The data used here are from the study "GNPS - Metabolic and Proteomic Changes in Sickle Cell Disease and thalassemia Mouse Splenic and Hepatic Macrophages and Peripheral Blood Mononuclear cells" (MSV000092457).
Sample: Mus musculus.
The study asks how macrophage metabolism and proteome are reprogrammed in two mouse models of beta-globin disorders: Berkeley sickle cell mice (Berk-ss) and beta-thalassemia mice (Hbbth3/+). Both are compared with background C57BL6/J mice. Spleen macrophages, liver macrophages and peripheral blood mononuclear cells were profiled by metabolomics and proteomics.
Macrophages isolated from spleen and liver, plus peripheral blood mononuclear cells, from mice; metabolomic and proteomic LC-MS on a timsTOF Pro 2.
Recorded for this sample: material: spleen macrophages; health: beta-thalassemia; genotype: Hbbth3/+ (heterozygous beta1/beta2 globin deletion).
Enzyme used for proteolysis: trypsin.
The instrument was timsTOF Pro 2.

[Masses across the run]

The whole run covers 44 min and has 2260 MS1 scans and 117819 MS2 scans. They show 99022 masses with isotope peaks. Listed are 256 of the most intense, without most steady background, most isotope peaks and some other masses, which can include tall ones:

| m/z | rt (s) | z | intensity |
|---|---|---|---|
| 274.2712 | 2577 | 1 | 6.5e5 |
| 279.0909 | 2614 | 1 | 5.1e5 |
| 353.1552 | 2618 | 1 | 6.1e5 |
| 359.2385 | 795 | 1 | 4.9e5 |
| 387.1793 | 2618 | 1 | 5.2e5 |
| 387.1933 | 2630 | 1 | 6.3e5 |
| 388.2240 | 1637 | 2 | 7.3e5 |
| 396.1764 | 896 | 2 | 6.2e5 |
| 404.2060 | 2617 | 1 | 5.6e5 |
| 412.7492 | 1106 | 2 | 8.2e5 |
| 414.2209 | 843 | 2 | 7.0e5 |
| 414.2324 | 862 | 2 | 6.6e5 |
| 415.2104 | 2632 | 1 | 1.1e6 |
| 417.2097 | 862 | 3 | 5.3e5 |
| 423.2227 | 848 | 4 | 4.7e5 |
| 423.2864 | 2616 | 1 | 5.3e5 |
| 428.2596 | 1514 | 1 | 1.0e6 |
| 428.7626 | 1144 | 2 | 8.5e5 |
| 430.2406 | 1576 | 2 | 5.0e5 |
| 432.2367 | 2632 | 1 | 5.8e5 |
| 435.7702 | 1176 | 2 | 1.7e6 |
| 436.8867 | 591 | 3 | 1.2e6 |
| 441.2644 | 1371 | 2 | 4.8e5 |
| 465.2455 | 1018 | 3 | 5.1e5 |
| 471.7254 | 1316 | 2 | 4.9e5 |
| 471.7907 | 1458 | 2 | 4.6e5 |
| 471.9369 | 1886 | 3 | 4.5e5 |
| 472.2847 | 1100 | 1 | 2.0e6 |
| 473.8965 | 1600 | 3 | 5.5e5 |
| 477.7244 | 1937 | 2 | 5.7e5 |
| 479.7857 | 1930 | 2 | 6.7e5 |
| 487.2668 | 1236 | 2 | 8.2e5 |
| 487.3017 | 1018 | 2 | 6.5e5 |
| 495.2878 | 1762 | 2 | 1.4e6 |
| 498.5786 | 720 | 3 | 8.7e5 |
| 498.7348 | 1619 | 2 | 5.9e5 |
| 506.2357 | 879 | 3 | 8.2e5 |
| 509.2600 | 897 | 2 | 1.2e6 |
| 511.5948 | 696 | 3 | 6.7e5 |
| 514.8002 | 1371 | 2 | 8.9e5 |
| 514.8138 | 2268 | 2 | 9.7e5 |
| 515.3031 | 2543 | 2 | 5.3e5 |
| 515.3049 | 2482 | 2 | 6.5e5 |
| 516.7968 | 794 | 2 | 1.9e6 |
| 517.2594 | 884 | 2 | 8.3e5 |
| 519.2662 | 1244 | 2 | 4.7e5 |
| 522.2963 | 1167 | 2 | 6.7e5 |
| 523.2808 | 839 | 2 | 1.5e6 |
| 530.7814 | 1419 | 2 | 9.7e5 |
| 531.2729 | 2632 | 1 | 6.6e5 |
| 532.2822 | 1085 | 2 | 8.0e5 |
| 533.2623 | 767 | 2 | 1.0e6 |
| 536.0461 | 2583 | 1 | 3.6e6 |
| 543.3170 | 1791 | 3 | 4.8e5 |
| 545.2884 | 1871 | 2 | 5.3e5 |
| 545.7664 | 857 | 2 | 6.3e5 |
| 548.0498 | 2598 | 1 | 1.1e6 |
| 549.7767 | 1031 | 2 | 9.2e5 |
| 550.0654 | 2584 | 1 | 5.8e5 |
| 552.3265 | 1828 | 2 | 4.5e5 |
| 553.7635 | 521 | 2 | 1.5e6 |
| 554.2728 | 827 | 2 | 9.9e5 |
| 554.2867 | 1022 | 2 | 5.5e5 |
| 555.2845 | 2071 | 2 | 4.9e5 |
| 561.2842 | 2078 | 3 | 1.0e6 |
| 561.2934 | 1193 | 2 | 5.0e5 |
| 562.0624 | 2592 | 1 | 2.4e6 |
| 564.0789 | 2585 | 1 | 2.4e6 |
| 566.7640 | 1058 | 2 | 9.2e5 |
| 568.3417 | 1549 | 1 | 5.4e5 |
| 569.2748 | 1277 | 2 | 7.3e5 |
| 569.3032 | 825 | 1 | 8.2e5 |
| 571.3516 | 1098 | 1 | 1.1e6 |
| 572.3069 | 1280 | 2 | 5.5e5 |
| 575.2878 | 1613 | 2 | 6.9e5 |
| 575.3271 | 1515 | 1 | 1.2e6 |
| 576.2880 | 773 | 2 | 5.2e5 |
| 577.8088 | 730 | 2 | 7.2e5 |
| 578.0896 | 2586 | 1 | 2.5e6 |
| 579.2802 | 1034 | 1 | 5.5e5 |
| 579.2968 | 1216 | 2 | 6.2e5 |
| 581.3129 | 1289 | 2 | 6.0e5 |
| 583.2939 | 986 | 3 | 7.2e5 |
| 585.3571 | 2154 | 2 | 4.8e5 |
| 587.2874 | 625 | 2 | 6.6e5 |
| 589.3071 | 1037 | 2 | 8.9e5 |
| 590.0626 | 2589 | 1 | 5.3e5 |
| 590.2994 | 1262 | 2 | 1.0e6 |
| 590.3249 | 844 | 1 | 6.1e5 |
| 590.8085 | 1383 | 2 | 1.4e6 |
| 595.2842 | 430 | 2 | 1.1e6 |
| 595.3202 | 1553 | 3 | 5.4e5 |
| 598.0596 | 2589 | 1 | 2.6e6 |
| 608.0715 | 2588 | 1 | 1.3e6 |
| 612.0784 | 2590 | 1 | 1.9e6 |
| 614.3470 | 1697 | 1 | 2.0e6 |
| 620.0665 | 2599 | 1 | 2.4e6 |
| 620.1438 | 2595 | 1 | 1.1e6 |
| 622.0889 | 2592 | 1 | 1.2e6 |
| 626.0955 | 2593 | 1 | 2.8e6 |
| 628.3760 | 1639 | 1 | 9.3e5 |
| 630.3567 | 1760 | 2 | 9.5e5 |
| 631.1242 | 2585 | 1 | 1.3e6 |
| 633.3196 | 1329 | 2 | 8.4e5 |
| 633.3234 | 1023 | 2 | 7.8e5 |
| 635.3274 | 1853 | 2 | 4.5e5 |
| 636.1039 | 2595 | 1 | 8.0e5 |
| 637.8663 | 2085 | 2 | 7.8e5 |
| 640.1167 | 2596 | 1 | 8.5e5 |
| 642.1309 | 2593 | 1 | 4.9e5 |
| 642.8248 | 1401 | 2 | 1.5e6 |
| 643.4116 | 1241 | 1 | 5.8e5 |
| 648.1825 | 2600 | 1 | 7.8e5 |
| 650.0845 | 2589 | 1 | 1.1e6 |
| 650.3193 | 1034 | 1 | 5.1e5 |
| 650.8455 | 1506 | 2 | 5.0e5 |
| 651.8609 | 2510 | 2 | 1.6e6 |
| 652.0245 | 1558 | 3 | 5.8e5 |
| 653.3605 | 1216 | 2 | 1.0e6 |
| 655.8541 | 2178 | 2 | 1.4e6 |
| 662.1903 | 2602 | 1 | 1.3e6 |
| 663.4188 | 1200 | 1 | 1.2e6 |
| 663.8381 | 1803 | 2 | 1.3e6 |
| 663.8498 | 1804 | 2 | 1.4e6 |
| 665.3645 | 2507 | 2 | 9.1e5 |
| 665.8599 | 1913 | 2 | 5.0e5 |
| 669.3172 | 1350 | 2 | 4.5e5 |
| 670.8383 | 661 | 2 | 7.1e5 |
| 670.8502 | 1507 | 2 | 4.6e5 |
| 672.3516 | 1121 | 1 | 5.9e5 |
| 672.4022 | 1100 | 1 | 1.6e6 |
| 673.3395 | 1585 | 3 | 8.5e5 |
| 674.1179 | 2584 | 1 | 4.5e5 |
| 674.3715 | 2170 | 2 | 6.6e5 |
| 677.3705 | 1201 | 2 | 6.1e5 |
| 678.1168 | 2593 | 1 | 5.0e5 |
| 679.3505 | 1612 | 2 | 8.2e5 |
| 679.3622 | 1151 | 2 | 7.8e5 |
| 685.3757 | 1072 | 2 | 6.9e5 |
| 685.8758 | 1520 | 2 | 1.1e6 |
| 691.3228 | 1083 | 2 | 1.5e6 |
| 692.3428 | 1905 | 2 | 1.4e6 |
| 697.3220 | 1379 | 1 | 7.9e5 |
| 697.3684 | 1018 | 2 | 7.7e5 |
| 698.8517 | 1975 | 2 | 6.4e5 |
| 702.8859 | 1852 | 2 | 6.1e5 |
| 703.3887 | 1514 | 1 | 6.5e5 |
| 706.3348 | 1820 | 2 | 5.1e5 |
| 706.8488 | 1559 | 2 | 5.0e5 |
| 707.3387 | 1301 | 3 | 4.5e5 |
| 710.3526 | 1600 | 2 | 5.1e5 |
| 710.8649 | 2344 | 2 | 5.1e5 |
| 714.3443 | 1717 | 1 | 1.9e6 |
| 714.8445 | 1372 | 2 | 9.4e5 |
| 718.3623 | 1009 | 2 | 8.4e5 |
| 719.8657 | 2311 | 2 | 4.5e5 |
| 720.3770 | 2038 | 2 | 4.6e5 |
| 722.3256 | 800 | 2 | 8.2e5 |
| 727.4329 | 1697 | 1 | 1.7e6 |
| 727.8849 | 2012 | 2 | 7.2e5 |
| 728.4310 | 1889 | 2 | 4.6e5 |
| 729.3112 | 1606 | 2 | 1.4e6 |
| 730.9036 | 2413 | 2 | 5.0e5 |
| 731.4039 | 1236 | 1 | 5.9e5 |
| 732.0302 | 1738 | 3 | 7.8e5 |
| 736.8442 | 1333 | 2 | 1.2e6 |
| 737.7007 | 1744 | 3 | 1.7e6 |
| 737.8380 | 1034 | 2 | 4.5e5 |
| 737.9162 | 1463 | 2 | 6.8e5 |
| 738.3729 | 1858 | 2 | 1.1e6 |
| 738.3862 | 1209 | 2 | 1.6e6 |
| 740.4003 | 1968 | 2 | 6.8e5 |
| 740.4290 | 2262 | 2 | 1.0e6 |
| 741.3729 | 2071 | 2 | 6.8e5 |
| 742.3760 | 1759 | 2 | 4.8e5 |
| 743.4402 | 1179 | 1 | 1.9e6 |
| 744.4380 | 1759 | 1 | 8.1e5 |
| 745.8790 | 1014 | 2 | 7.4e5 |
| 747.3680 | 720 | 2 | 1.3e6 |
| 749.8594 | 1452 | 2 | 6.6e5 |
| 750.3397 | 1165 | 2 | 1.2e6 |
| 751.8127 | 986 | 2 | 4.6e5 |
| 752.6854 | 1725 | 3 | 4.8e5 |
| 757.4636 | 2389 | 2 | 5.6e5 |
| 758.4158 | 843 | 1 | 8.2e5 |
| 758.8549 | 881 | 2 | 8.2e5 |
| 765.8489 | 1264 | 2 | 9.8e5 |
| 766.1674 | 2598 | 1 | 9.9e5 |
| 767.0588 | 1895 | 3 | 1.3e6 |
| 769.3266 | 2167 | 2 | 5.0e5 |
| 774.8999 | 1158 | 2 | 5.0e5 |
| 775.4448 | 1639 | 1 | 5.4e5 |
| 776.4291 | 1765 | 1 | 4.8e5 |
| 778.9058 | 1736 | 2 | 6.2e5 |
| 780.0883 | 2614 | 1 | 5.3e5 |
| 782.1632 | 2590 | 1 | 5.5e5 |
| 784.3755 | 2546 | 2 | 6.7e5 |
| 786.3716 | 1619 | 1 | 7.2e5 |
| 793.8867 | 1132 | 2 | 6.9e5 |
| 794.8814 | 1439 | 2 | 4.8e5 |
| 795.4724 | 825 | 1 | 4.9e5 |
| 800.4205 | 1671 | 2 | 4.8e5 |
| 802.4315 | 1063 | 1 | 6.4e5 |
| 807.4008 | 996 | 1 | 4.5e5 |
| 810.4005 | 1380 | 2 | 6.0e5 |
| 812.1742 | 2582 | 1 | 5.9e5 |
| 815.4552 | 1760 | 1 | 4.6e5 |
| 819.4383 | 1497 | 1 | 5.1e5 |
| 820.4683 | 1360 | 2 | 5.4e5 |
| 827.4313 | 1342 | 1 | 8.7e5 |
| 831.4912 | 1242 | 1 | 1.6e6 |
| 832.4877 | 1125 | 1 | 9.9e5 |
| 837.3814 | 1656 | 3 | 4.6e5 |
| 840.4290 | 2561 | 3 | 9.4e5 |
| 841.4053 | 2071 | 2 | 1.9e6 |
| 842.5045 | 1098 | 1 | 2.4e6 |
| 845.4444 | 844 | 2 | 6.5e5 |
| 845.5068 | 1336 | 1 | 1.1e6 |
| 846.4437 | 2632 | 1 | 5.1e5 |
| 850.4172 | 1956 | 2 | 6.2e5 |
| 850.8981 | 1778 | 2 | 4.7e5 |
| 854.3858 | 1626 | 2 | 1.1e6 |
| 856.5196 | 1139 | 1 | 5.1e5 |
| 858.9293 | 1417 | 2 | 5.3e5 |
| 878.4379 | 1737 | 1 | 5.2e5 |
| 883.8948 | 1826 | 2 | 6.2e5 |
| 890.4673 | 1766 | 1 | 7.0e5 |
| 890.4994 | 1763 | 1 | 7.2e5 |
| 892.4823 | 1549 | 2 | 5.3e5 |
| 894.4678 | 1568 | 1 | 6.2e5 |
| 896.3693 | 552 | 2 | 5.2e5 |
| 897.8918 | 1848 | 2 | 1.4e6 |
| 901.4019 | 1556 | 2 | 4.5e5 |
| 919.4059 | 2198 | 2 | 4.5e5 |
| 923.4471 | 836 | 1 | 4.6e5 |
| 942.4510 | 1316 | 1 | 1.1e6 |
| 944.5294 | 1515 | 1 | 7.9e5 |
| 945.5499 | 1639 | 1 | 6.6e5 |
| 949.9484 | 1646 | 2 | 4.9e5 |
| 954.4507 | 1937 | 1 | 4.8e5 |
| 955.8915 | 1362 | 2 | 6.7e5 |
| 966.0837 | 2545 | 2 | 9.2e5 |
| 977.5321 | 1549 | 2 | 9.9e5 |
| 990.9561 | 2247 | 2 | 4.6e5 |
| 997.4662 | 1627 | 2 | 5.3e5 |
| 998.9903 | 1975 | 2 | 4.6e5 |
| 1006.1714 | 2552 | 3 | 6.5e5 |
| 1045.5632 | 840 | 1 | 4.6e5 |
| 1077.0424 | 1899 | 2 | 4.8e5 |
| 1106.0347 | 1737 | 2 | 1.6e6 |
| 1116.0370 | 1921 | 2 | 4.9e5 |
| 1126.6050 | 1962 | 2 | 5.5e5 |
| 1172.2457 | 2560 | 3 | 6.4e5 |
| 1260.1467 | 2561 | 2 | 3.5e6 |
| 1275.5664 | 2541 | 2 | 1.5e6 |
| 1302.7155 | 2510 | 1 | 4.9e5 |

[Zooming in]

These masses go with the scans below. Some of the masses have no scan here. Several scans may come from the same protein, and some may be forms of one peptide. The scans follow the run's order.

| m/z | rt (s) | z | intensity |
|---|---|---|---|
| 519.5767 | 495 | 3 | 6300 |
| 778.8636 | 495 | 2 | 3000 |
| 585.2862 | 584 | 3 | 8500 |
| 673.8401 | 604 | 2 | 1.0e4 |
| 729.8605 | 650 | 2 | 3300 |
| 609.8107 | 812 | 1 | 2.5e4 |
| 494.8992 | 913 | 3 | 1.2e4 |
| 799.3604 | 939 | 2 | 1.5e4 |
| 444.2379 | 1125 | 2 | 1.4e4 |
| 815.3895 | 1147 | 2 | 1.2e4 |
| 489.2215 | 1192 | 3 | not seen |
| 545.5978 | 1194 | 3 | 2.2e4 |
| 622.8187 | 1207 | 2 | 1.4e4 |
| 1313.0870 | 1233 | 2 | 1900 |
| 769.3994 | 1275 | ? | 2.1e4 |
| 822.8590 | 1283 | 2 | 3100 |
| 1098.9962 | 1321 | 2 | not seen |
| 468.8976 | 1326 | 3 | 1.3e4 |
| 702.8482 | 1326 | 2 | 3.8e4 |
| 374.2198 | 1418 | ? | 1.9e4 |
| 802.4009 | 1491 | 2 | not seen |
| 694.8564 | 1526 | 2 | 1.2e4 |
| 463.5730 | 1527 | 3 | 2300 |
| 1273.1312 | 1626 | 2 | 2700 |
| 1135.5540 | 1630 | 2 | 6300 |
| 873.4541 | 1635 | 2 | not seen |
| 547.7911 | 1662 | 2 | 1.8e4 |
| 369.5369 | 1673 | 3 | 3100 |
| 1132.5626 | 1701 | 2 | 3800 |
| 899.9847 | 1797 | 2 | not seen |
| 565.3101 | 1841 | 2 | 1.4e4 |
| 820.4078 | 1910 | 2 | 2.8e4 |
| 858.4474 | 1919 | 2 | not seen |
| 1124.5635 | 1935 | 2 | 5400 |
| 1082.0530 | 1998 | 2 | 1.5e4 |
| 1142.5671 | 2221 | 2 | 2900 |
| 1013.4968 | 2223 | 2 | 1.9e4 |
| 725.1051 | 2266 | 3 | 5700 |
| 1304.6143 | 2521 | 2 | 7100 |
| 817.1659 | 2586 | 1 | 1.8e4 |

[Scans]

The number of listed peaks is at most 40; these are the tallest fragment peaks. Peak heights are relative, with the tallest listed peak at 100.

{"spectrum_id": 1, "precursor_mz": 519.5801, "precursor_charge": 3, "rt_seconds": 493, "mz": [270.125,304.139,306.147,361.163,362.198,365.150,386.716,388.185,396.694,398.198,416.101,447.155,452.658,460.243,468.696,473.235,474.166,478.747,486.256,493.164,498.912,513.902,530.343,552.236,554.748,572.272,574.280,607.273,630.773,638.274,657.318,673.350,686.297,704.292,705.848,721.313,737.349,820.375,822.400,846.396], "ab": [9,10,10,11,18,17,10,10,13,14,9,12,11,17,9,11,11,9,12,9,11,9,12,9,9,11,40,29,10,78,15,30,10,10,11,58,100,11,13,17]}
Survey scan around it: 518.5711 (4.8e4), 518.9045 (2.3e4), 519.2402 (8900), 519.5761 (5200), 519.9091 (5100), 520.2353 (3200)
Ion assignments: 362.20 (y(3)), 638.27 (y(5)), 737.35 (y(6)), 460.24 (b(4)), 607.27 (b(5)), 304.14 (b(5)^2+), 721.31 (b(6)), 361.16 (b(6)^2+), 820.38 (b(7)), 473.24 (y(4)-H2O), 574.28 (y(5)-CH4SO), 673.35 (y(6)-CH4SO), 657.32 (b(6)-CH4SO), 704.29 (b(6)-NH3), 513.90 (precursor-NH3^3+)
Possible peptides:
* KTETM(+15.99)NVVM(+15.99)ETNK [99%]
Protein: Nucleoprotein TPR (Tpr, F6ZDS4)

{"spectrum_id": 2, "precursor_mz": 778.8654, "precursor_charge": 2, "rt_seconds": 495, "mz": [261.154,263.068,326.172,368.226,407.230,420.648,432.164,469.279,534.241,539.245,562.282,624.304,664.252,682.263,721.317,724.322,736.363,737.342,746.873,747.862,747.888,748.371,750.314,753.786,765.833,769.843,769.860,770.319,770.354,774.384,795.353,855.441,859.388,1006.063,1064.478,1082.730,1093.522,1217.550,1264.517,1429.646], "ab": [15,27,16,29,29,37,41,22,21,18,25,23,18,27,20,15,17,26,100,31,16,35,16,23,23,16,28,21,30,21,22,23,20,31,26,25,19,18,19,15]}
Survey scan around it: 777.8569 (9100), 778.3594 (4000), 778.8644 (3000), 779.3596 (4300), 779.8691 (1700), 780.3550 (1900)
Ion assignments: 261.15 (y(2)), 737.34 (y(6)), 721.32 (b(6)), 746.87 (precursor-CH4SO^2+), 769.86 (precursor-H2O^2+), 770.35 (precursor-NH3^2+)
Possible peptides:
* KTETM(+15.99)NVVM(+15.99)ETNK [90%]
Protein: Nucleoprotein TPR (Tpr, F6ZDS4)

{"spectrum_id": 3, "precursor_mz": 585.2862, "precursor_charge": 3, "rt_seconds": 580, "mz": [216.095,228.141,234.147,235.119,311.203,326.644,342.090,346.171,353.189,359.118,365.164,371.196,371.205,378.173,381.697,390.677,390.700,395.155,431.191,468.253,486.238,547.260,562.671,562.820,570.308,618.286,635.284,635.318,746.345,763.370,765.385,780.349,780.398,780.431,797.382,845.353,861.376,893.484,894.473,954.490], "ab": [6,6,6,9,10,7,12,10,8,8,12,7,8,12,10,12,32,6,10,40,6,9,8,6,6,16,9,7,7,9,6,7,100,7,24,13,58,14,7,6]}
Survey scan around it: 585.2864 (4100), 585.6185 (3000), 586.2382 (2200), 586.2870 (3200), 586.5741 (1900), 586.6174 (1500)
Ion assignments: 763.37 (y(6)), 381.70 (b(6)^2+), 746.35 (y(6)-NH3)
Possible peptides:
* KFVC(+57.02)LNDNIDHNHK [60%]
Protein: N-acetylglucosamine-1-phosphotransferase subunits alpha/beta (Gnptab, Q69ZN6), if the peptide is right

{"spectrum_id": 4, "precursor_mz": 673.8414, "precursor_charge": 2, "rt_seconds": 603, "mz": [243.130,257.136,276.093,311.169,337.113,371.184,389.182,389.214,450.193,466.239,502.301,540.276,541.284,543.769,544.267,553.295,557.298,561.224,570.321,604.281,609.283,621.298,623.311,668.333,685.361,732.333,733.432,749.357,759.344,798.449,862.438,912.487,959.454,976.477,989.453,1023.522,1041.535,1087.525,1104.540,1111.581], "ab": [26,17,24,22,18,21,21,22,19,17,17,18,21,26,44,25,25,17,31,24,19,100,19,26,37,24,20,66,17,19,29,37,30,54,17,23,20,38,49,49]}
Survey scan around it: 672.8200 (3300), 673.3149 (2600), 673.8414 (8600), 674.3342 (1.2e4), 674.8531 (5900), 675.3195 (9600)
Ion assignments: 621.30 (y(5)), 749.36 (y(6)), 862.44 (y(7)), 976.48 (y(8)), 1104.54 (y(9)), 243.13 (b(2)), 371.18 (b(3)), 557.30 (y(5)-CH4SO), 604.28 (y(5)-NH3), 685.36 (y(6)-CH4SO), 732.33 (y(6)-NH3), 912.49 (y(8)-CH4SO), 959.45 (y(8)-NH3), 1087.53 (y(9)-NH3), 544.27 (y(9)-NH3^2+)
Possible peptides:
* LEQNLQQM(+15.99)QAK [99%]
Protein: Nucleoprotein TPR (Tpr, F6ZDS4)

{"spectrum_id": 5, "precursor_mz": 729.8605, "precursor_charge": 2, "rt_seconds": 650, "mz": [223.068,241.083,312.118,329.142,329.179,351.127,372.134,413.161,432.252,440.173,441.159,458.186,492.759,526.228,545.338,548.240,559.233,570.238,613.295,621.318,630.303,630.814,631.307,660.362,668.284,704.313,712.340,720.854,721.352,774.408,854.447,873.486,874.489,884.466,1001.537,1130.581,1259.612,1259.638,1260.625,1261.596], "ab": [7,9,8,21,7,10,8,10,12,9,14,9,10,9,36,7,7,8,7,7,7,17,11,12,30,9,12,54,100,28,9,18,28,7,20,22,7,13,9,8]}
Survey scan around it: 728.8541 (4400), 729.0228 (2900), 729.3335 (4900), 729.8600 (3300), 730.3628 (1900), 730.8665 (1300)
Ion assignments: 432.25 (y(3)), 545.34 (y(4)), 660.36 (y(5)), 774.41 (y(6)), 873.49 (y(7)), 1001.54 (y(8)), 1130.58 (y(9)), 1259.61 (y(10)), 630.30 (y(10)^2+), 329.14 (b(3)), 458.19 (b(4)), 492.76 (y(8)-NH3^2+), 621.32 (y(10)-H2O^2+), 312.12 (b(3)-NH3), 440.17 (b(4)-H2O), 441.16 (b(4)-NH3), 668.28 (b(6)-NH3), 720.85 (precursor-H2O^2+), 721.35 (precursor-NH3^2+), 1260.63 (y(10) isotope)
Possible peptides:
* QAEEQVNDLKER [99%]
Protein: Nucleoprotein TPR (Tpr, F6ZDS4)

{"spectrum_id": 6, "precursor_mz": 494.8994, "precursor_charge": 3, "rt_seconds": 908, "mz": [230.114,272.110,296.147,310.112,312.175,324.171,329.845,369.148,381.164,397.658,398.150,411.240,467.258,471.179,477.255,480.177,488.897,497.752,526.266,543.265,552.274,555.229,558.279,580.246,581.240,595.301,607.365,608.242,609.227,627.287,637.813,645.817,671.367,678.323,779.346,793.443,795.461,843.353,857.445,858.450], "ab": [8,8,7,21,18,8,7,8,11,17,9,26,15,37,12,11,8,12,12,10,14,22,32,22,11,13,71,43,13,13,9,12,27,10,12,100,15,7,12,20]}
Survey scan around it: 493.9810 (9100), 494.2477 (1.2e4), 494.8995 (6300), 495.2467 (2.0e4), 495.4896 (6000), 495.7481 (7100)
Ion assignments: 312.18 (y(2)), 411.24 (y(3)), 558.28 (y(4)), 671.37 (y(5)), 857.45 (y(6)), 497.75 (y(7)^2+), 526.27 (y(8)^2+), 627.29 (y(10)^2+), 230.11 (b(2)), 607.37 (y(5)-CH4SO), 793.44 (y(6)-CH4SO), 471.18 (b(5)-H2O), 608.24 (b(6)-H2O), 609.23 (b(6)-NH3), 397.66 (b(7)-H2O^2+), 398.15 (b(7)-NH3^2+), 488.90 (precursor-H2O^3+), 310.11 (DGH internal), 381.16 (GHW internal)
Possible peptides:
* QTSDGHWLM(+15.99)VHR [99%]
Protein: Copine-3 (Cpne3, Q8BT60)

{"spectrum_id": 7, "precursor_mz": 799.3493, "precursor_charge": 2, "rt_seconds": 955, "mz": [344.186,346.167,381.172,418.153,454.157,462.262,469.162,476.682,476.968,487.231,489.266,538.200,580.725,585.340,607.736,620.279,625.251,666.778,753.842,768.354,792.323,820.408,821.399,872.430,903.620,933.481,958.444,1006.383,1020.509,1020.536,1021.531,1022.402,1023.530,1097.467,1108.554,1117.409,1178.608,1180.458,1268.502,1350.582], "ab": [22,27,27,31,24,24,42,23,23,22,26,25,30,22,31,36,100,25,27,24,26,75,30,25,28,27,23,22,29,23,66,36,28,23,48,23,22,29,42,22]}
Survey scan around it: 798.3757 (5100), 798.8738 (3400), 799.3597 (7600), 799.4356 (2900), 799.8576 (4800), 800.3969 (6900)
Ion assignments: 489.27 (y(5)), 1022.40 (b(11))
Possible peptides:
* GSGAC(+57.02)GVNTM(+15.99)ASSAVVN [60%]
Protein: Cathepsin F (Ctsf, Q9R013), if the peptide is right

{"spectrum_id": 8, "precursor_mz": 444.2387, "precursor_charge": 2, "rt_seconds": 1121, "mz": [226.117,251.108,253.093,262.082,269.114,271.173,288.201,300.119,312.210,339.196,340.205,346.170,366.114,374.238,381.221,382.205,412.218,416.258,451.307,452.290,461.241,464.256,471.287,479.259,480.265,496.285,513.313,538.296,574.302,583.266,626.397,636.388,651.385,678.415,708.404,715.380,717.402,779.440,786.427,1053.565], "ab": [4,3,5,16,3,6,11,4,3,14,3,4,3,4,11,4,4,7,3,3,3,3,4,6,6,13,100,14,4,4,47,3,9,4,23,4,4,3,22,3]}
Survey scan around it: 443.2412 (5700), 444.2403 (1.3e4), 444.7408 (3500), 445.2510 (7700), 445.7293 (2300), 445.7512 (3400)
Ion assignments: 288.20 (y(2)), 416.26 (y(3)), 513.31 (y(4)), 626.40 (y(5)), 786.43 (y(6)), 262.08 (b(2)), 271.17 (y(2)-NH3), 496.29 (y(4)-NH3), 226.12 (PQ internal)
Possible peptides:
* TC(+57.02)LPQIR [99%]
Protein: Copine-3 (Cpne3, Q8BT60)

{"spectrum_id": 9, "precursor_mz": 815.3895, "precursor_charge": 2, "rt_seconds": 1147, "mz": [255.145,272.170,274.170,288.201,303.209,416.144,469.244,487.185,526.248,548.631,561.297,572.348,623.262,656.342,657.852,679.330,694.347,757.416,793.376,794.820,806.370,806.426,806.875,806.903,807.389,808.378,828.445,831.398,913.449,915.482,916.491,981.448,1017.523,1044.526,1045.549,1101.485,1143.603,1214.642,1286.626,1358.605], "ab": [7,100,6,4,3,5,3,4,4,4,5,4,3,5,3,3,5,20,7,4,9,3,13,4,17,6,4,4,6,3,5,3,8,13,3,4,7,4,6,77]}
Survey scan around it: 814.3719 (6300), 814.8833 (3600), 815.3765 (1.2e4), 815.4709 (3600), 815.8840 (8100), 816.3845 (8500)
Ion assignments: 561.30 (y(6)), 757.42 (y(8)), 828.45 (y(9)), 915.48 (y(10)), 1044.53 (y(11)), 1143.60 (y(12)), 1214.64 (y(13)), 656.34 (y(14)^2+), 416.14 (b(3)), 487.19 (b(4)), 806.37 (precursor-H2O^2+), 806.88 (precursor-NH3^2+)
Possible peptides:
* (+42.01)-M(+15.99)EPAVESAPVGAQASK [99%]
Protein: Isoform 2 of Hormone-sensitive lipase (Lipe, P54310-2) (or a close relative)

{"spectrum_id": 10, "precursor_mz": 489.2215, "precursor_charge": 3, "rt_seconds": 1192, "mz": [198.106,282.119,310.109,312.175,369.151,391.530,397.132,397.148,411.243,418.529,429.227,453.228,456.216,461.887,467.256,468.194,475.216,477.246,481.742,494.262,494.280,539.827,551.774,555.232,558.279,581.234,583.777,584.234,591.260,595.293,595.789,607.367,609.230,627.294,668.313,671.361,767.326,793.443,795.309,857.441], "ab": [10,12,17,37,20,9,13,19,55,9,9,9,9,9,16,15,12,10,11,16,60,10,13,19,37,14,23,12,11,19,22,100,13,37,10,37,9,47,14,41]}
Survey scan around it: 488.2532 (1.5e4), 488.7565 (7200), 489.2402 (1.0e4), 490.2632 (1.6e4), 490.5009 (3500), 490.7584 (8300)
Compared with scan 6, this peptide measures about 17.03 Da lighter. Recurring here: that scan's y(2), y(3), y(4), y(5), y(6) and y(10)^2+.
Ion assignments: 312.18 (y(2)), 411.24 (y(3)), 558.28 (y(4)), 671.36 (y(5)), 857.44 (y(6)), 429.23 (y(6)^2+), 583.78 (y(9)^2+), 627.29 (y(10)^2+), 418.53 (y(10)^3+), 609.23 (b(6)), 795.31 (b(7)), 494.28 (y(4)-CH4SO), 607.37 (y(5)-CH4SO), 793.44 (y(6)-CH4SO), 595.29 (y(10)-CH4SO^2+), 397.13 (b(4)-H2O), 595.79 (y(10)-CH4SO^2+ isotope)
Possible peptides:
* (-17.03)-QTSDGHWLM(+15.99)VHR [99%]
Protein: Copine-3 (Cpne3, Q8BT60)

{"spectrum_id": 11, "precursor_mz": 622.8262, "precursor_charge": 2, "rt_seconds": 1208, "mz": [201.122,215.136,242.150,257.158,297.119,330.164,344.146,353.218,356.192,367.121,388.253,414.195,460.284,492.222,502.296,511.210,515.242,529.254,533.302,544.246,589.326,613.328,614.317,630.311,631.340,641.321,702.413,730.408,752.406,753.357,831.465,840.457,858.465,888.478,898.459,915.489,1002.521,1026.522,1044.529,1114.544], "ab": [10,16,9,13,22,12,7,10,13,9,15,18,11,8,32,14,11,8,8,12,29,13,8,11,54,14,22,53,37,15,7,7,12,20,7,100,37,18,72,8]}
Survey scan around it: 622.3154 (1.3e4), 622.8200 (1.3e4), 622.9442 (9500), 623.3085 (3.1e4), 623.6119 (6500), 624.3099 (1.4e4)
Ion assignments: 388.25 (y(3)), 502.30 (y(4)), 631.34 (y(5)), 730.41 (y(6)), 858.47 (y(7)), 915.49 (y(8)), 1044.53 (y(9)), 201.12 (b(2)), 330.16 (b(3)), 515.24 (b(5)), 614.32 (b(6)), 257.16 (y(2)-H2O), 613.33 (y(5)-H2O), 840.46 (y(7)-H2O), 898.46 (y(8)-NH3), 1026.52 (y(9)-H2O), 242.15 (LQ internal), 356.19 (NLQ internal)
Possible peptides:
* SLEGQVENLQK [99%]
Protein: Nucleoprotein TPR (Tpr, F6ZDS4)
Likely also present: LENGEIETIAR, 2+, precursor 622.83. Ions: 414.20 (b(4)), 460.28 (y(4)), 589.33 (y(5)), 702.41 (y(6)), 888.48 (y(8)), 1002.52 (y(9))

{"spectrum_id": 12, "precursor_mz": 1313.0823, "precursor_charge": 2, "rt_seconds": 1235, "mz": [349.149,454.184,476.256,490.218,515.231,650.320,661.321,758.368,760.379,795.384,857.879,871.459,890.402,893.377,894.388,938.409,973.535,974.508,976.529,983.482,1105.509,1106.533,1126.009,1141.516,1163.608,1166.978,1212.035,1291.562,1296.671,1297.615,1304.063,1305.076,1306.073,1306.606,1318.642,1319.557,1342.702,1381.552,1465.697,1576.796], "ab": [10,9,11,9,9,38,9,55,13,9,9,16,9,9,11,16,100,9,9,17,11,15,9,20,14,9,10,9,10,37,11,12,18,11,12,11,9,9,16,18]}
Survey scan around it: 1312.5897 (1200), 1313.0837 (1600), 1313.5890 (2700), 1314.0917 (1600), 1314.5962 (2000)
Ion assignments: 661.32 (y(5)), 758.37 (y(6)), 871.46 (y(7)), 650.32 (b(7)), 983.48 (y(8)-NH3)
Possible peptides:
* AASSSFVTC(+57.02)PTC(+57.02)QGNGEIPQEQEK [60%]
Protein: Transmembrane protein 106A (Tmem106a, Q8VC04), if the peptide is right

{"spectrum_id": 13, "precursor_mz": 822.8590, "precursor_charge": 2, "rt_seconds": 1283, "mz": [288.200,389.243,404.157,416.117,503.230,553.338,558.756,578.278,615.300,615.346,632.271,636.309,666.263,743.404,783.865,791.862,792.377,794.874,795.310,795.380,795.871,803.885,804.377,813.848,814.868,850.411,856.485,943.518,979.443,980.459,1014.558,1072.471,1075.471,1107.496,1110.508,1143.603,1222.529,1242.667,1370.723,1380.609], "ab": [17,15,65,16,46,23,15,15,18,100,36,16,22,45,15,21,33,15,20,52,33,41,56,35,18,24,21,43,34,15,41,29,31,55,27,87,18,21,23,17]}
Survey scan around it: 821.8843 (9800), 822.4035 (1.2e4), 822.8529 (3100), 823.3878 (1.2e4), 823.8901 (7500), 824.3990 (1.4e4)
Ion assignments: 636.31 (y(5)), 850.41 (y(7)), 979.44 (y(8)), 558.76 (y(9)^2+), 615.30 (y(10)^2+), 416.12 (b(4)), 666.26 (b(6)), 795.31 (b(7)), 813.85 (precursor-H2O^2+)
Possible peptides:
* C(+57.02)Q(-17.03)GSLHEDVIC(+57.02)TSR [40%]
Protein: DNA polymerase delta catalytic subunit (Pold1, P52431), if the peptide is right

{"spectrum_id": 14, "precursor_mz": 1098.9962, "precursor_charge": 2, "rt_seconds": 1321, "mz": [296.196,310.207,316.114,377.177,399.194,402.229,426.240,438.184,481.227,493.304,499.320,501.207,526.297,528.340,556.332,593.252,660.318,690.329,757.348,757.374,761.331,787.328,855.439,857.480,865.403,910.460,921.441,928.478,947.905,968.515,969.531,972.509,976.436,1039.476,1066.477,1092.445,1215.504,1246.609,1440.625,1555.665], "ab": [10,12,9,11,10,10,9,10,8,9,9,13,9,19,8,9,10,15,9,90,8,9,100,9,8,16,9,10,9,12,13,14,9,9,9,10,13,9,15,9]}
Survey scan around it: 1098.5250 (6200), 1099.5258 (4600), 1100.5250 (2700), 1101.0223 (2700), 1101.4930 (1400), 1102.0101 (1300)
Ion assignments: 402.23 (y(4)), 660.32 (y(6)), 757.37 (y(7)), 1440.63 (b(14)), 1039.48 (y(10)-NH3), 761.33 (b(7)-H2O)
Possible peptides:
* NGMTVLM(+31.99)M(+15.99)GSADALPEEPSAK [25%]
* NGM(+31.99)TVLMM(+15.99)GSADALPEEPSAK [10%]
Protein: Ubiquitin carboxyl-terminal hydrolase 14 (Usp14, Q9JMA1), if the peptide is right

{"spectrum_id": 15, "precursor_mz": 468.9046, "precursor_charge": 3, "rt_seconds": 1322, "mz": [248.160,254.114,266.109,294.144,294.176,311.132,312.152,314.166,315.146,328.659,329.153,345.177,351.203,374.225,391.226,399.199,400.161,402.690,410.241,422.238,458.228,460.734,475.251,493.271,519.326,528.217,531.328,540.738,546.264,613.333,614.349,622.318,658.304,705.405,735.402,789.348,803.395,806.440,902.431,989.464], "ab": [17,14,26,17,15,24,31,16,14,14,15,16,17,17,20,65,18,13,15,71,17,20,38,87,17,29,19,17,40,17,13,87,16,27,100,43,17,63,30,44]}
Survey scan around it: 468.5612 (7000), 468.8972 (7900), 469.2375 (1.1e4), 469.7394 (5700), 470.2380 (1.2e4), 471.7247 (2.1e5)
Ion assignments: 294.18 (y(2)), 391.23 (y(3)), 519.33 (y(4)), 705.41 (y(5)), 475.25 (y(7)^2+)
Possible peptides:
* NNLNPM(+15.99)WKPFK [90%]
Protein: Copine-3 (Cpne3, Q8BT60)
Likely also present: MAIEAAGFK, 2+, precursor 469.24. Ions: 351.20 (y(3)), 422.24 (y(4)), 493.27 (y(5)), 622.32 (y(6)), 735.40 (y(7)), 806.44 (y(8))

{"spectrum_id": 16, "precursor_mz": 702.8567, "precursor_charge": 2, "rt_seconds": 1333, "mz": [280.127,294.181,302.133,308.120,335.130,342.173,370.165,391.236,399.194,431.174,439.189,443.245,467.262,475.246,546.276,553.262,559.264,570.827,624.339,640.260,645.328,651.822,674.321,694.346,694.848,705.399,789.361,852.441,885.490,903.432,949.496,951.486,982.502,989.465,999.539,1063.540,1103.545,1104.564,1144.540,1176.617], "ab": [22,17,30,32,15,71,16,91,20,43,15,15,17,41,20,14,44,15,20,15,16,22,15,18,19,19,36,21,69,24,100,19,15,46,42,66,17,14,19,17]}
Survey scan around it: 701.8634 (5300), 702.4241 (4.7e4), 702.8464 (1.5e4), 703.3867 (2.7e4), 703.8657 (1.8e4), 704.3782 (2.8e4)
Same neutral mass as scan 15, in a different charge state and at about the same time. The peaks in common include scan 15's y(2), y(3), y(5) and y(7)^2+.
Ion assignments: 294.18 (y(2)), 391.24 (y(3)), 705.40 (y(5)), 852.44 (y(6)), 949.50 (y(7)), 475.25 (y(7)^2+), 1063.54 (y(8)), 1176.62 (y(9)), 342.17 (b(3)), 885.49 (y(7)-CH4SO), 999.54 (y(8)-CH4SO), 439.19 (b(4)-NH3), 694.35 (precursor-NH3^2+), 431.17 (PM(+15.99)W internal), 559.26 (PM(+15.99)WK internal), 694.85 (precursor-NH3^2+ isotope)
Possible peptides:
* NNLNPM(+15.99)WKPFK [99%]
Protein: Copine-3 (Cpne3, Q8BT60)

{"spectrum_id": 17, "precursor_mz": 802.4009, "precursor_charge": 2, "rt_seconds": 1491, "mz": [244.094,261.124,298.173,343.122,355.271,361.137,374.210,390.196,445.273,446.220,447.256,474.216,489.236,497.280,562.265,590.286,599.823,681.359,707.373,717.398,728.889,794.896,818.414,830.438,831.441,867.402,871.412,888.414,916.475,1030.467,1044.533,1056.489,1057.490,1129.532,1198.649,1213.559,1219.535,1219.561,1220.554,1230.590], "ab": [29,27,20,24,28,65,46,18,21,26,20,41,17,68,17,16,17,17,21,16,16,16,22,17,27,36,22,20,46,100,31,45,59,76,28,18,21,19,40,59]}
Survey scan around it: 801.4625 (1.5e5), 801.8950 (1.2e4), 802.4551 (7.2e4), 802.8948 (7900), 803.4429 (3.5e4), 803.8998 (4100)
Ion assignments: 445.27 (y(4)), 916.48 (y(9)), 1044.53 (y(10)), 1230.59 (y(12)), 728.89 (y(14)^2+), 261.12 (b(2)), 374.21 (b(3)), 489.24 (b(4)), 888.41 (b(8)), 1213.56 (y(12)-NH3)
Possible peptides:
* M(+15.99)LIDAQAEAAEQLGK [99%]
Protein: Rap1 GTPase-GDP dissociation stimulator 1 (Rap1gds1, E9Q912)
Likely also present: SSGEIVYC(+57.02)GQVFEK, 2+, precursor 801.88. Ions: 361.14 (b(4)), 474.22 (b(5)), 707.37 (y(6)), 867.40 (y(7)), 1030.47 (y(8)), 1129.53 (y(9))

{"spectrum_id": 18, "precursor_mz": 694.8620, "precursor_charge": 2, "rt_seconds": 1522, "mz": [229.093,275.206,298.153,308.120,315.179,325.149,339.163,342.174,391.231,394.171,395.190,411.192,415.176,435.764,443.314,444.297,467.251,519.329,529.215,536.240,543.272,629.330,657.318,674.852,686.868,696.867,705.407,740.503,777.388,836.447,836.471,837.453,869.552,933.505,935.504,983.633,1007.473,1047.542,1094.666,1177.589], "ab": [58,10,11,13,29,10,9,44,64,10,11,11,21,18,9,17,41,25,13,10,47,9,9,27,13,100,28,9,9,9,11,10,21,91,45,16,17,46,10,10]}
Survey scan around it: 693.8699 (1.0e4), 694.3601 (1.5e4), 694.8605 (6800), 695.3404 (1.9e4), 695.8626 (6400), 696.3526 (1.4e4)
Relative to scan 15, this peptide measures about 15.98 Da lighter. Shared peaks include that scan's y(3), y(4) and y(5). Moved by the same mass, divided by the ion's charge: scan 15's y(7)^2+ to 467.25.
Ion assignments: 391.23 (y(3)), 519.33 (y(4)), 705.41 (y(5)), 836.45 (y(6)), 933.51 (y(7)), 467.25 (y(7)^2+), 1047.54 (y(8)), 229.09 (b(2)), 342.17 (b(3)), 629.33 (y(10)-NH3^2+), 325.15 (b(3)-NH3), 536.24 (b(5)-NH3), 315.18 (WK internal), 415.18 (PMW internal), 543.27 (PMWK internal)
Possible peptides:
* NNLNPMWKPFK [99%]
Protein: Copine-3 (Cpne3, Q8BT60)

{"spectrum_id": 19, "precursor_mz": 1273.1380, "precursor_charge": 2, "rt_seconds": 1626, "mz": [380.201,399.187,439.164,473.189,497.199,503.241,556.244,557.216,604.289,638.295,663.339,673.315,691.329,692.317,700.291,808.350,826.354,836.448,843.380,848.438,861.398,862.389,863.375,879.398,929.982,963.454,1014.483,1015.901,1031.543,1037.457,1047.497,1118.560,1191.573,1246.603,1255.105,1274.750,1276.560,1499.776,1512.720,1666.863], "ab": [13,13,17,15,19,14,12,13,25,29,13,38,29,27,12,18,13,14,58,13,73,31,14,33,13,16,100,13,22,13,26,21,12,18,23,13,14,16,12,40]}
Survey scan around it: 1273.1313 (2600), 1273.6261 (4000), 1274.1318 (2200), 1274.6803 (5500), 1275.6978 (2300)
Ion assignments: 848.44 (y(8)), 963.45 (y(9)), 1666.86 (y(16)), 691.33 (b(7)), 879.40 (b(9)), 1047.50 (b(11)), 673.32 (b(7)-H2O), 861.40 (b(9)-H2O), 862.39 (b(9)-NH3)
Possible peptides:
* SSTSQTVSTPAPEPVIDSTEAIEAK [60%]
Protein: Nucleoprotein TPR (Tpr, F6ZDS4), if the peptide is right

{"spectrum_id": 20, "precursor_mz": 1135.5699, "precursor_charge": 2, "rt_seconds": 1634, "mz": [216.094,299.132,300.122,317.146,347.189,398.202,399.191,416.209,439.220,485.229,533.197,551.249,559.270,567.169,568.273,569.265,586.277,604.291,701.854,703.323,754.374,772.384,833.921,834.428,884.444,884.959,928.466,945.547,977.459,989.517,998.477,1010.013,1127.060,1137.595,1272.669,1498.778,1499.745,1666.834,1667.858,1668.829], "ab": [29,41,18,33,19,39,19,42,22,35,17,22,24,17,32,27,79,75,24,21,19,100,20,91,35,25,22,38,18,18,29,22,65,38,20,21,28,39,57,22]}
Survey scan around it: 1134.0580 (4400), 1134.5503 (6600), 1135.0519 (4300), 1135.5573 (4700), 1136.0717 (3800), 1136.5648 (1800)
Ion assignments: 347.19 (y(3)), 1272.67 (y(12)), 1498.78 (y(14)), 1666.83 (y(16)), 833.92 (y(16)^2+), 884.44 (y(17)^2+), 216.09 (b(2)), 317.15 (b(3)), 416.21 (b(4)), 604.29 (b(6)), 772.38 (b(8)), 998.48 (b(10)), 299.13 (b(3)-H2O), 300.12 (b(3)-NH3), 398.20 (b(4)-H2O), 399.19 (b(4)-NH3), 485.23 (b(5)-H2O), 586.28 (b(6)-H2O), 754.37 (b(8)-H2O), 1127.06 (precursor-NH3^2+)
Possible peptides:
* SQTVSTPAPEPVIDSTEAIEAK [90%]
Protein: Nucleoprotein TPR (Tpr, F6ZDS4)

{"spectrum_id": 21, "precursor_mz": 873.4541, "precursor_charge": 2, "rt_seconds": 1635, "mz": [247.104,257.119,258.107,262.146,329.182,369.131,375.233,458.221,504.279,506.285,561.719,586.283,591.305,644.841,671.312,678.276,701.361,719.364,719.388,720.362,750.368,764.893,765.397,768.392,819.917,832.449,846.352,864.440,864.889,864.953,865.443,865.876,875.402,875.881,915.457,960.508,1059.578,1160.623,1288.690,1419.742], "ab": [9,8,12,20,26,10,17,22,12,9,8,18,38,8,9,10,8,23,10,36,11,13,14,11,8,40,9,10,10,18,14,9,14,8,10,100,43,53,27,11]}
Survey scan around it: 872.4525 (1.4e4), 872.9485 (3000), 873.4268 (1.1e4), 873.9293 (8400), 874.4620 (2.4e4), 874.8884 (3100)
Ion assignments: 262.15 (y(2)), 375.23 (y(3)), 504.28 (y(4)), 591.31 (y(5)), 719.36 (y(6)), 832.45 (y(7)), 960.51 (y(8)), 1059.58 (y(9)), 1160.62 (y(10)), 1288.69 (y(11)), 644.84 (y(11)^2+), 329.18 (b(3)), 458.22 (b(4)), 586.28 (b(5)), 701.36 (y(6)-H2O), 764.89 (y(13)-NH3^2+), 768.39 (b(7)-H2O), 864.44 (precursor-H2O^2+), 864.95 (precursor-NH3^2+), 258.11 (QE internal), 765.40 (y(13)-NH3^2+ isotope)
Possible peptides:
* SLQEQTVQLQSELSR [99%]
Protein: Nucleoprotein TPR (Tpr, F6ZDS4)

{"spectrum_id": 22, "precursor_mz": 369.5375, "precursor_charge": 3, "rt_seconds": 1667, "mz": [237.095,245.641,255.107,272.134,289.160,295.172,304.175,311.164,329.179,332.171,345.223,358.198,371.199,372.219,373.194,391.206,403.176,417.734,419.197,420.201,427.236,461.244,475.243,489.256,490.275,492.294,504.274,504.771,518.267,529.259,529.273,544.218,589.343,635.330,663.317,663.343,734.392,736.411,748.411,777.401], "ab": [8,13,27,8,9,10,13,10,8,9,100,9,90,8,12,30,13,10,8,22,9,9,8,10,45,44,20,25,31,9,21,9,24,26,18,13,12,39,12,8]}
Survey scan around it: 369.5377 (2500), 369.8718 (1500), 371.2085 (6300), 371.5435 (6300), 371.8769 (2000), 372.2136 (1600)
Ion assignments: 345.22 (y(3)), 492.29 (y(4)), 589.34 (y(5)), 295.17 (y(5)^2+), 736.41 (y(6)), 504.27 (y(8)^2+), 371.20 (b(3)), 518.27 (b(4)), 373.19 (b(6)-NH3^2+), 490.28 (a(4)), 272.13 (DR internal), 304.18 (RF internal), 504.77 (y(8)^2+ isotope)
Possible peptides:
* VDRFPFLGR [99%]
Protein: DNA polymerase delta catalytic subunit (Pold1, P52431)

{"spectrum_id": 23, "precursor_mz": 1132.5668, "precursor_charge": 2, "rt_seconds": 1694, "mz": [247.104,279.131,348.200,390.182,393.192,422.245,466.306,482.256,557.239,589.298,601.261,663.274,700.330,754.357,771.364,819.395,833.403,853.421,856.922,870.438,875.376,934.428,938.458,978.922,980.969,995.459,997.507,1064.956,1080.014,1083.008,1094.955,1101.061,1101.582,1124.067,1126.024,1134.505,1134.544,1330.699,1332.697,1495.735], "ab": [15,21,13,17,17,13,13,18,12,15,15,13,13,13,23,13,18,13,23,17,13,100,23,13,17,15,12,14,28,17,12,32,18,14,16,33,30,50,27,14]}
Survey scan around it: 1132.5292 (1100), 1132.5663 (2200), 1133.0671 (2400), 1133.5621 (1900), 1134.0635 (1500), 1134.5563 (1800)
Ion assignments: 819.40 (y(8)), 1330.70 (y(13)), 1083.01 (y(21)^2+), 482.26 (b(5)), 700.33 (b(7)), 771.36 (b(8)), 934.43 (b(9)), 1124.07 (precursor-NH3^2+), 601.26 (PDGIM(+15.99)A internal)
Possible peptides:
* VPDGIM(+15.99)AAYPVTTLQSSASPSR [60%]
Protein: Isoform 2 of Hormone-sensitive lipase (Lipe, P54310-2) (or a close relative), if the peptide is right

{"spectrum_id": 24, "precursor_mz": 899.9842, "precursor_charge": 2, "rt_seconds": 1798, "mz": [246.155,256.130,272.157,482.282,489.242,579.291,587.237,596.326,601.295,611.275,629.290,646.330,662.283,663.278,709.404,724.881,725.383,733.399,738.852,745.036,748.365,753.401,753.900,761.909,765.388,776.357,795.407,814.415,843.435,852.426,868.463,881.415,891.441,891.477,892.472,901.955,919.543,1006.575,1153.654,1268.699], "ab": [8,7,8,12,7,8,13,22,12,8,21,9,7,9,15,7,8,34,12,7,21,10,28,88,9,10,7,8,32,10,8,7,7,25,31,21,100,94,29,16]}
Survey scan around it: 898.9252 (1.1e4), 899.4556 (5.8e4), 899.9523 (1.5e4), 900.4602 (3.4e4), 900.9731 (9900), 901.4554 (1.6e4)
Ion assignments: 246.16 (y(2)), 482.28 (y(4)), 596.33 (y(5)), 709.40 (y(6)), 919.54 (y(8)), 1006.58 (y(9)), 1153.65 (y(10)), 733.40 (y(13)^2+), 761.91 (y(14)^2+), 843.44 (y(15)^2+), 579.29 (y(5)-NH3), 724.88 (y(13)-NH3^2+), 753.40 (y(14)-NH3^2+), 629.29 (b(6)-NH3), 776.36 (b(7)-NH3), 891.48 (precursor-NH3^2+), 256.13 (GPT internal), 725.38 (y(13)-NH3^2+ isotope)
Possible peptides:
* LYGPTNFSPIINHVAR [99%]
Protein: Copine-3 (Cpne3, Q8BT60)

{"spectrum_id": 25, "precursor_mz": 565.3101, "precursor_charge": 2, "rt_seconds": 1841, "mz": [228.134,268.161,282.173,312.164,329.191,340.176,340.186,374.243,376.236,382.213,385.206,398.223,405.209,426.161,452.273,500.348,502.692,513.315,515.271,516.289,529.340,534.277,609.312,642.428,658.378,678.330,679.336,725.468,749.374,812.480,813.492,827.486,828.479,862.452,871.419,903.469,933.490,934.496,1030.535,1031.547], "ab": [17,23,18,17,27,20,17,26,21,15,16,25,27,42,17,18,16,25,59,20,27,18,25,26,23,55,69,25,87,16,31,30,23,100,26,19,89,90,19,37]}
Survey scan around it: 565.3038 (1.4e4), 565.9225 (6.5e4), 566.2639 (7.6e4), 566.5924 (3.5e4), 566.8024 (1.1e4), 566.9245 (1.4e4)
Ion assignments: 329.19 (y(3)), 515.27 (y(4)), 678.33 (y(5)), 749.37 (y(6)), 862.45 (y(7)), 933.49 (y(8)), 1030.54 (y(9)), 268.16 (b(3)), 312.16 (y(3)-NH3), 934.50 (y(8) isotope)
Possible peptides:
* VPALAYWPGR [99%]
Protein: Arylsulfatase G (Arsg, Q3TYD4)

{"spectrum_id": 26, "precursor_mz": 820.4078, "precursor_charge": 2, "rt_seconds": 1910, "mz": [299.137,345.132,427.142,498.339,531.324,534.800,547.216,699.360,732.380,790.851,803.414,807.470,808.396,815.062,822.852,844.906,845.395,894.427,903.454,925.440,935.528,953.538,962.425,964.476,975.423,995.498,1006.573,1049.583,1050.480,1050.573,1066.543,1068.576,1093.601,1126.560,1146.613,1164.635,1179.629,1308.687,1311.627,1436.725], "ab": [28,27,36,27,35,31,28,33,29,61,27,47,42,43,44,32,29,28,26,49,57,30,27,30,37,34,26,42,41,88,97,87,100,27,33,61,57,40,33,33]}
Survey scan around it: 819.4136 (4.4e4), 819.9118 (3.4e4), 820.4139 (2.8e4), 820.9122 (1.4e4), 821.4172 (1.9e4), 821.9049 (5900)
Ion assignments: 531.32 (y(5)), 807.47 (y(7)), 935.53 (y(8)), 1006.57 (y(9)), 1093.60 (y(10)), 1164.64 (y(11)), 547.22 (b(6)), 1146.61 (y(11)-H2O)
Possible peptides:
* ASGEMASAQYITAALR [90%]
Protein: Ubiquitin carboxyl-terminal hydrolase 14 (Usp14, Q9JMA1)

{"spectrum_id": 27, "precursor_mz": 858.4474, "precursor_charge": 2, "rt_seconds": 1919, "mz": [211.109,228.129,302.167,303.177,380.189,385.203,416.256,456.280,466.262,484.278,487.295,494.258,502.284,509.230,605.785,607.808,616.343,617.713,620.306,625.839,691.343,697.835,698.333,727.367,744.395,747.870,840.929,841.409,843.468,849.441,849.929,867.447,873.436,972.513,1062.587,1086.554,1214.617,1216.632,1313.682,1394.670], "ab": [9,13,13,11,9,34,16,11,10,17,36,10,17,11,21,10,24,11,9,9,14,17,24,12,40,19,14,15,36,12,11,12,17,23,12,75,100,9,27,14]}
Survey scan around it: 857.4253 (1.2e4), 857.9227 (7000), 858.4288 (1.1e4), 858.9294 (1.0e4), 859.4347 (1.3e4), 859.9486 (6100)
Ion assignments: 303.18 (y(2)), 416.26 (y(3)), 487.30 (y(4)), 616.34 (y(5)), 843.47 (y(7)), 1086.55 (y(9)), 1214.62 (y(10)), 607.81 (y(10)^2+), 1313.68 (y(11)), 302.17 (b(3)), 502.28 (b(5)), 744.40 (b(7)), 873.44 (b(8)), 972.51 (b(9)), 385.20 (b(4)-H2O), 484.28 (b(5)-H2O), 727.37 (b(7)-NH3), 849.44 (precursor-H2O^2+), 849.93 (precursor-NH3^2+)
Possible peptides:
* TLSTVQNEVQEALQR [99%]
Protein: Nucleoprotein TPR (Tpr, F6ZDS4)

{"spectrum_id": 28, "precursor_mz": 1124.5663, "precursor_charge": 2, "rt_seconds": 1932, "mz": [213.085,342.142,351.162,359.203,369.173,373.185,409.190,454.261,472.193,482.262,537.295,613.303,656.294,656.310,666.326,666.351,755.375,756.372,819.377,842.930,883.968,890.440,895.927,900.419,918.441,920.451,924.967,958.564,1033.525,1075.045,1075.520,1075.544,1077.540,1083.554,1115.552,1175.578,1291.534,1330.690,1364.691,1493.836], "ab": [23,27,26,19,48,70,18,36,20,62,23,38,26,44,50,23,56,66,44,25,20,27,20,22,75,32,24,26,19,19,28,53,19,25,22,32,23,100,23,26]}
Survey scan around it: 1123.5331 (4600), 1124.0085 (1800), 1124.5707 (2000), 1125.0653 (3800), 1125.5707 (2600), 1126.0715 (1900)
Ion assignments: 359.20 (y(3)), 1033.53 (y(10)), 1330.69 (y(13)), 1075.05 (y(21)^2+), 369.17 (b(4)), 482.26 (b(5)), 613.30 (b(6)), 755.38 (b(8)), 918.44 (b(9)), 351.16 (b(4)-H2O), 666.33 (b(7)-H2O), 900.42 (b(9)-H2O), 890.44 (a(9)), 1115.55 (precursor-H2O^2+), 213.09 (PD internal)
Possible peptides:
* VPDGIMAAYPVTTLQSSASPSR [90%]
Protein: Isoform 2 of Hormone-sensitive lipase (Lipe, P54310-2) (or a close relative)

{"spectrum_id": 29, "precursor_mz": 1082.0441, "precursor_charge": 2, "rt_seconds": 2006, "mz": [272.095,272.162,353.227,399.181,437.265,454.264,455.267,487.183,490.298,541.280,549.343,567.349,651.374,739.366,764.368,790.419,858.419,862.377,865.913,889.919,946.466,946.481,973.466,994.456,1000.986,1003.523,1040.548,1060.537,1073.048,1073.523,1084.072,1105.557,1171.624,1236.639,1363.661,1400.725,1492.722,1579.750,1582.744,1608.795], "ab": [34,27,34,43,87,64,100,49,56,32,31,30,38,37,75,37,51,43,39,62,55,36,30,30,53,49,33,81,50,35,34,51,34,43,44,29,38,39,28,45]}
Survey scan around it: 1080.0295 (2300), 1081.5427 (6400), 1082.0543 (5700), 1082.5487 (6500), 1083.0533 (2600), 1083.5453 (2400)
Ion assignments: 764.37 (y(6)), 1105.56 (y(9)), 889.92 (y(15)^2+), 946.47 (y(16)^2+), 272.16 (b(3)), 1171.62 (b(11)), 862.38 (y(7)-NH3), 454.26 (b(5)-H2O), 567.35 (b(6)-H2O), 1073.05 (precursor-H2O^2+), 1073.52 (precursor-NH3^2+)
Possible peptides:
* GTLLSLSEQELLDC(+57.02)DKVDK [90%]
Protein: Cathepsin F (Ctsf, Q9R013)

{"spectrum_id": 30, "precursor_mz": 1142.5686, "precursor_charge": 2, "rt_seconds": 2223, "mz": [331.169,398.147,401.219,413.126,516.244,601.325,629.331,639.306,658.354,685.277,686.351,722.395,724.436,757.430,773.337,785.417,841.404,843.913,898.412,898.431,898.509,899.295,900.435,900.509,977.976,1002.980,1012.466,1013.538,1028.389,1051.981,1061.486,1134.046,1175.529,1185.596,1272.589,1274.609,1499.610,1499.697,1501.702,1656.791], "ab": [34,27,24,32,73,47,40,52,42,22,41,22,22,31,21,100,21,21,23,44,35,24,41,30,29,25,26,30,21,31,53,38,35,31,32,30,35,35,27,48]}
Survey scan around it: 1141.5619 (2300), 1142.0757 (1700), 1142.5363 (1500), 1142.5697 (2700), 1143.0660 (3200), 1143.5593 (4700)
Ion assignments: 639.31 (y(5)), 841.40 (y(7)), 898.43 (y(8)), 1061.49 (y(9)), 1175.53 (y(10)), 1272.59 (y(11)), 1499.70 (y(13)), 977.98 (y(17)^2+), 516.24 (b(4)), 629.33 (b(5)), 686.35 (b(6)), 785.42 (b(7)), 898.51 (b(8)), 658.35 (a(6)), 1134.05 (precursor-NH3^2+)
Possible peptides:
* SLEWIGVINPNYGTTSYNQK [99%]
Protein: Immunoglobulin heavy variable 1-39 (Ighv1-39, A0A075B5V5)

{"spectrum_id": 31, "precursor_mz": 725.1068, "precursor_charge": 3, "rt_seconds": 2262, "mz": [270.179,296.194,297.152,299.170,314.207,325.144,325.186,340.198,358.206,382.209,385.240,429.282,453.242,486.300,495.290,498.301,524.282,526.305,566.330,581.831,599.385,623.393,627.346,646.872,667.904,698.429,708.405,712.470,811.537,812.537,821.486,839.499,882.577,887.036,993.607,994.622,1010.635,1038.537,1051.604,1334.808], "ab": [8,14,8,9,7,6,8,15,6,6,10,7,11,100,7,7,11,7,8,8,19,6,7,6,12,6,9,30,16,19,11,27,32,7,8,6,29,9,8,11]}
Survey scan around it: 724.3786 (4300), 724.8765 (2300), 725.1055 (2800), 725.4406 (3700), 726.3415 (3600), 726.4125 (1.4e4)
Ion assignments: 314.21 (b(3)), 486.30 (b(5)), 599.39 (b(6)), 712.47 (b(7))
Possible peptides:
* SLIATILYLITSIVVLVEGR [75%]
Protein: Proteolipid protein 2 (Plp2, Q9R1Q7), if the peptide is right

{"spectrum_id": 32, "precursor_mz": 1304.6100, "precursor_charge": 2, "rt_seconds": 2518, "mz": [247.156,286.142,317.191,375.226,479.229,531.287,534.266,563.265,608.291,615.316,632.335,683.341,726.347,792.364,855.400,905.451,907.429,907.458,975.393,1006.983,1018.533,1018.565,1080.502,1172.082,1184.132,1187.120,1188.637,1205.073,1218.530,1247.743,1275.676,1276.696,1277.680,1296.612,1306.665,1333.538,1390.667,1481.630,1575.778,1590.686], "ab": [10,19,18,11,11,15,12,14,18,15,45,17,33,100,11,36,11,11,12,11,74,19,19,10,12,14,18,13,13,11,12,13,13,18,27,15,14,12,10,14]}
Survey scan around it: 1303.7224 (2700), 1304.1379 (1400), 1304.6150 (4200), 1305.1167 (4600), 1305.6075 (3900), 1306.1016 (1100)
Ion assignments: 317.19 (y(3)), 531.29 (y(5)), 632.34 (y(6)), 792.36 (y(7)), 905.45 (y(8)), 1018.53 (y(9)), 1188.64 (y(11)), 1275.68 (y(12)), 1575.78 (y(15)), 726.35 (b(6)), 1218.53 (b(10)), 1333.54 (b(11)), 1590.69 (b(14)), 615.32 (y(6)-NH3), 286.14 (b(3)-H2O), 855.40 (b(7)-H2O)
Possible peptides:
* TTTFFQFC(+57.02)NADSGILLC(+57.02)TDVAAR [99%]
Protein: ATP-dependent RNA helicase DDX18 (Ddx18, Q8K363)

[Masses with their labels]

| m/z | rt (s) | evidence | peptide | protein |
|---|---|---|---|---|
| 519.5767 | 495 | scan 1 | KTETM(+15.99)NVVM(+15.99)ETNK | Tpr |
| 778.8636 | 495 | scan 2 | KTETM(+15.99)NVVM(+15.99)ETNK | Tpr |
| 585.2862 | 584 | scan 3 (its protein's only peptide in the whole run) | KFVC(+57.02)LNDNIDHNHK (uncertain) | Gnptab, if the peptide is right (rests on one peptide) |
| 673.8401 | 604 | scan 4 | LEQNLQQM(+15.99)QAK | Tpr |
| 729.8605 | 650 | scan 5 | QAEEQVNDLKER | Tpr |
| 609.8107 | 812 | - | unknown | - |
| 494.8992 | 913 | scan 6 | QTSDGHWLM(+15.99)VHR | Cpne3 |
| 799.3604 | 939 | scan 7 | GSGAC(+57.02)GVNTM(+15.99)ASSAVVN (uncertain) | Ctsf, if the peptide is right |
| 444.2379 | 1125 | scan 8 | TC(+57.02)LPQIR | Cpne3 |
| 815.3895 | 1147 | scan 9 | (+42.01)-M(+15.99)EPAVESAPVGAQASK | Lipe (or a close relative) |
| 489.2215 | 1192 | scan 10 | (-17.03)-QTSDGHWLM(+15.99)VHR | Cpne3 |
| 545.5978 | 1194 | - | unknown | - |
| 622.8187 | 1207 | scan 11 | SLEGQVENLQK | Tpr |
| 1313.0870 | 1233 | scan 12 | AASSSFVTC(+57.02)PTC(+57.02)QGNGEIPQEQEK (uncertain) | Tmem106a, if the peptide is right |
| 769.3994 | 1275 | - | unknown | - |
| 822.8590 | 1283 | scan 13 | C(+57.02)Q(-17.03)GSLHEDVIC(+57.02)TSR (only a guess) | Pold1, if the peptide is right |
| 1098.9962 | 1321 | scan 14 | NGMTVLM(+31.99)M(+15.99)GSADALPEEPSAK (only a guess) | Usp14, if the peptide is right |
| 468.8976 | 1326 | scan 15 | NNLNPM(+15.99)WKPFK | Cpne3 |
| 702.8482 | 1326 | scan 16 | NNLNPM(+15.99)WKPFK | Cpne3 |
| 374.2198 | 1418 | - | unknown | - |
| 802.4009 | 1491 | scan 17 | M(+15.99)LIDAQAEAAEQLGK | Rap1gds1 |
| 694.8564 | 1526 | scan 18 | NNLNPMWKPFK | Cpne3 |
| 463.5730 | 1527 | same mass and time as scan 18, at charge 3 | NNLNPMWKPFK | Cpne3 |
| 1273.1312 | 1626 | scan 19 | SSTSQTVSTPAPEPVIDSTEAIEAK (uncertain) | Tpr, if the peptide is right |
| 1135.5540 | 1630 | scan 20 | SQTVSTPAPEPVIDSTEAIEAK | Tpr |
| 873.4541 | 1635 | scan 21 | SLQEQTVQLQSELSR | Tpr |
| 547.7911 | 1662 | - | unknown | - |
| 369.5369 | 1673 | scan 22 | VDRFPFLGR | Pold1 |
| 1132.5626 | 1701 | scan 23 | VPDGIM(+15.99)AAYPVTTLQSSASPSR (uncertain) | Lipe (or a close relative), if the peptide is right |
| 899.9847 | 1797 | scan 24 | LYGPTNFSPIINHVAR | Cpne3 |
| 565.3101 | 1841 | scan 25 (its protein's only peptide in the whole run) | VPALAYWPGR | Arsg (rests on one peptide) |
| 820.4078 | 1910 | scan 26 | ASGEMASAQYITAALR | Usp14 |
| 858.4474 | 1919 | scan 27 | TLSTVQNEVQEALQR | Tpr |
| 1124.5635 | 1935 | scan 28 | VPDGIMAAYPVTTLQSSASPSR | Lipe (or a close relative) |
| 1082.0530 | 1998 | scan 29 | GTLLSLSEQELLDC(+57.02)DKVDK | Ctsf |
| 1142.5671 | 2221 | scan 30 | SLEWIGVINPNYGTTSYNQK | Ighv1-39 |
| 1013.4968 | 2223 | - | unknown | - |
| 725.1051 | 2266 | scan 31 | SLIATILYLITSIVVLVEGR (uncertain) | Plp2, if the peptide is right |
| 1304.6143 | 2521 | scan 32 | TTTFFQFC(+57.02)NADSGILLC(+57.02)TDVAAR | Ddx18 |
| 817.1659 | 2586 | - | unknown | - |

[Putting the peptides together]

- Scans 1, 2, 4, 5, 11, 20, 21 and 27: 7 peptides of Nucleoprotein TPR (Tpr, F6ZDS4). These scans cover residues 722-743, 1017-1028, 1113-1127, 1339-1351, 1360-1370, 1566-1576 and 1587-1601 of its 2431 residues. Scan 19 may belong here too.
- Scans 6, 8, 10, 15, 16, 18 and 24: 4 peptides of Copine-3 (Cpne3, Q8BT60). These scans cover residues 168-179, 185-195 and 384-406 of its 533 residues.
- Scans 9 and 28: 2 peptides of Isoform 2 of Hormone-sensitive lipase (Lipe, P54310-2). These scans cover residues 1-16 and 486-507 of its 802 residues. Each could also come from a close relative. Scan 23 may belong here too.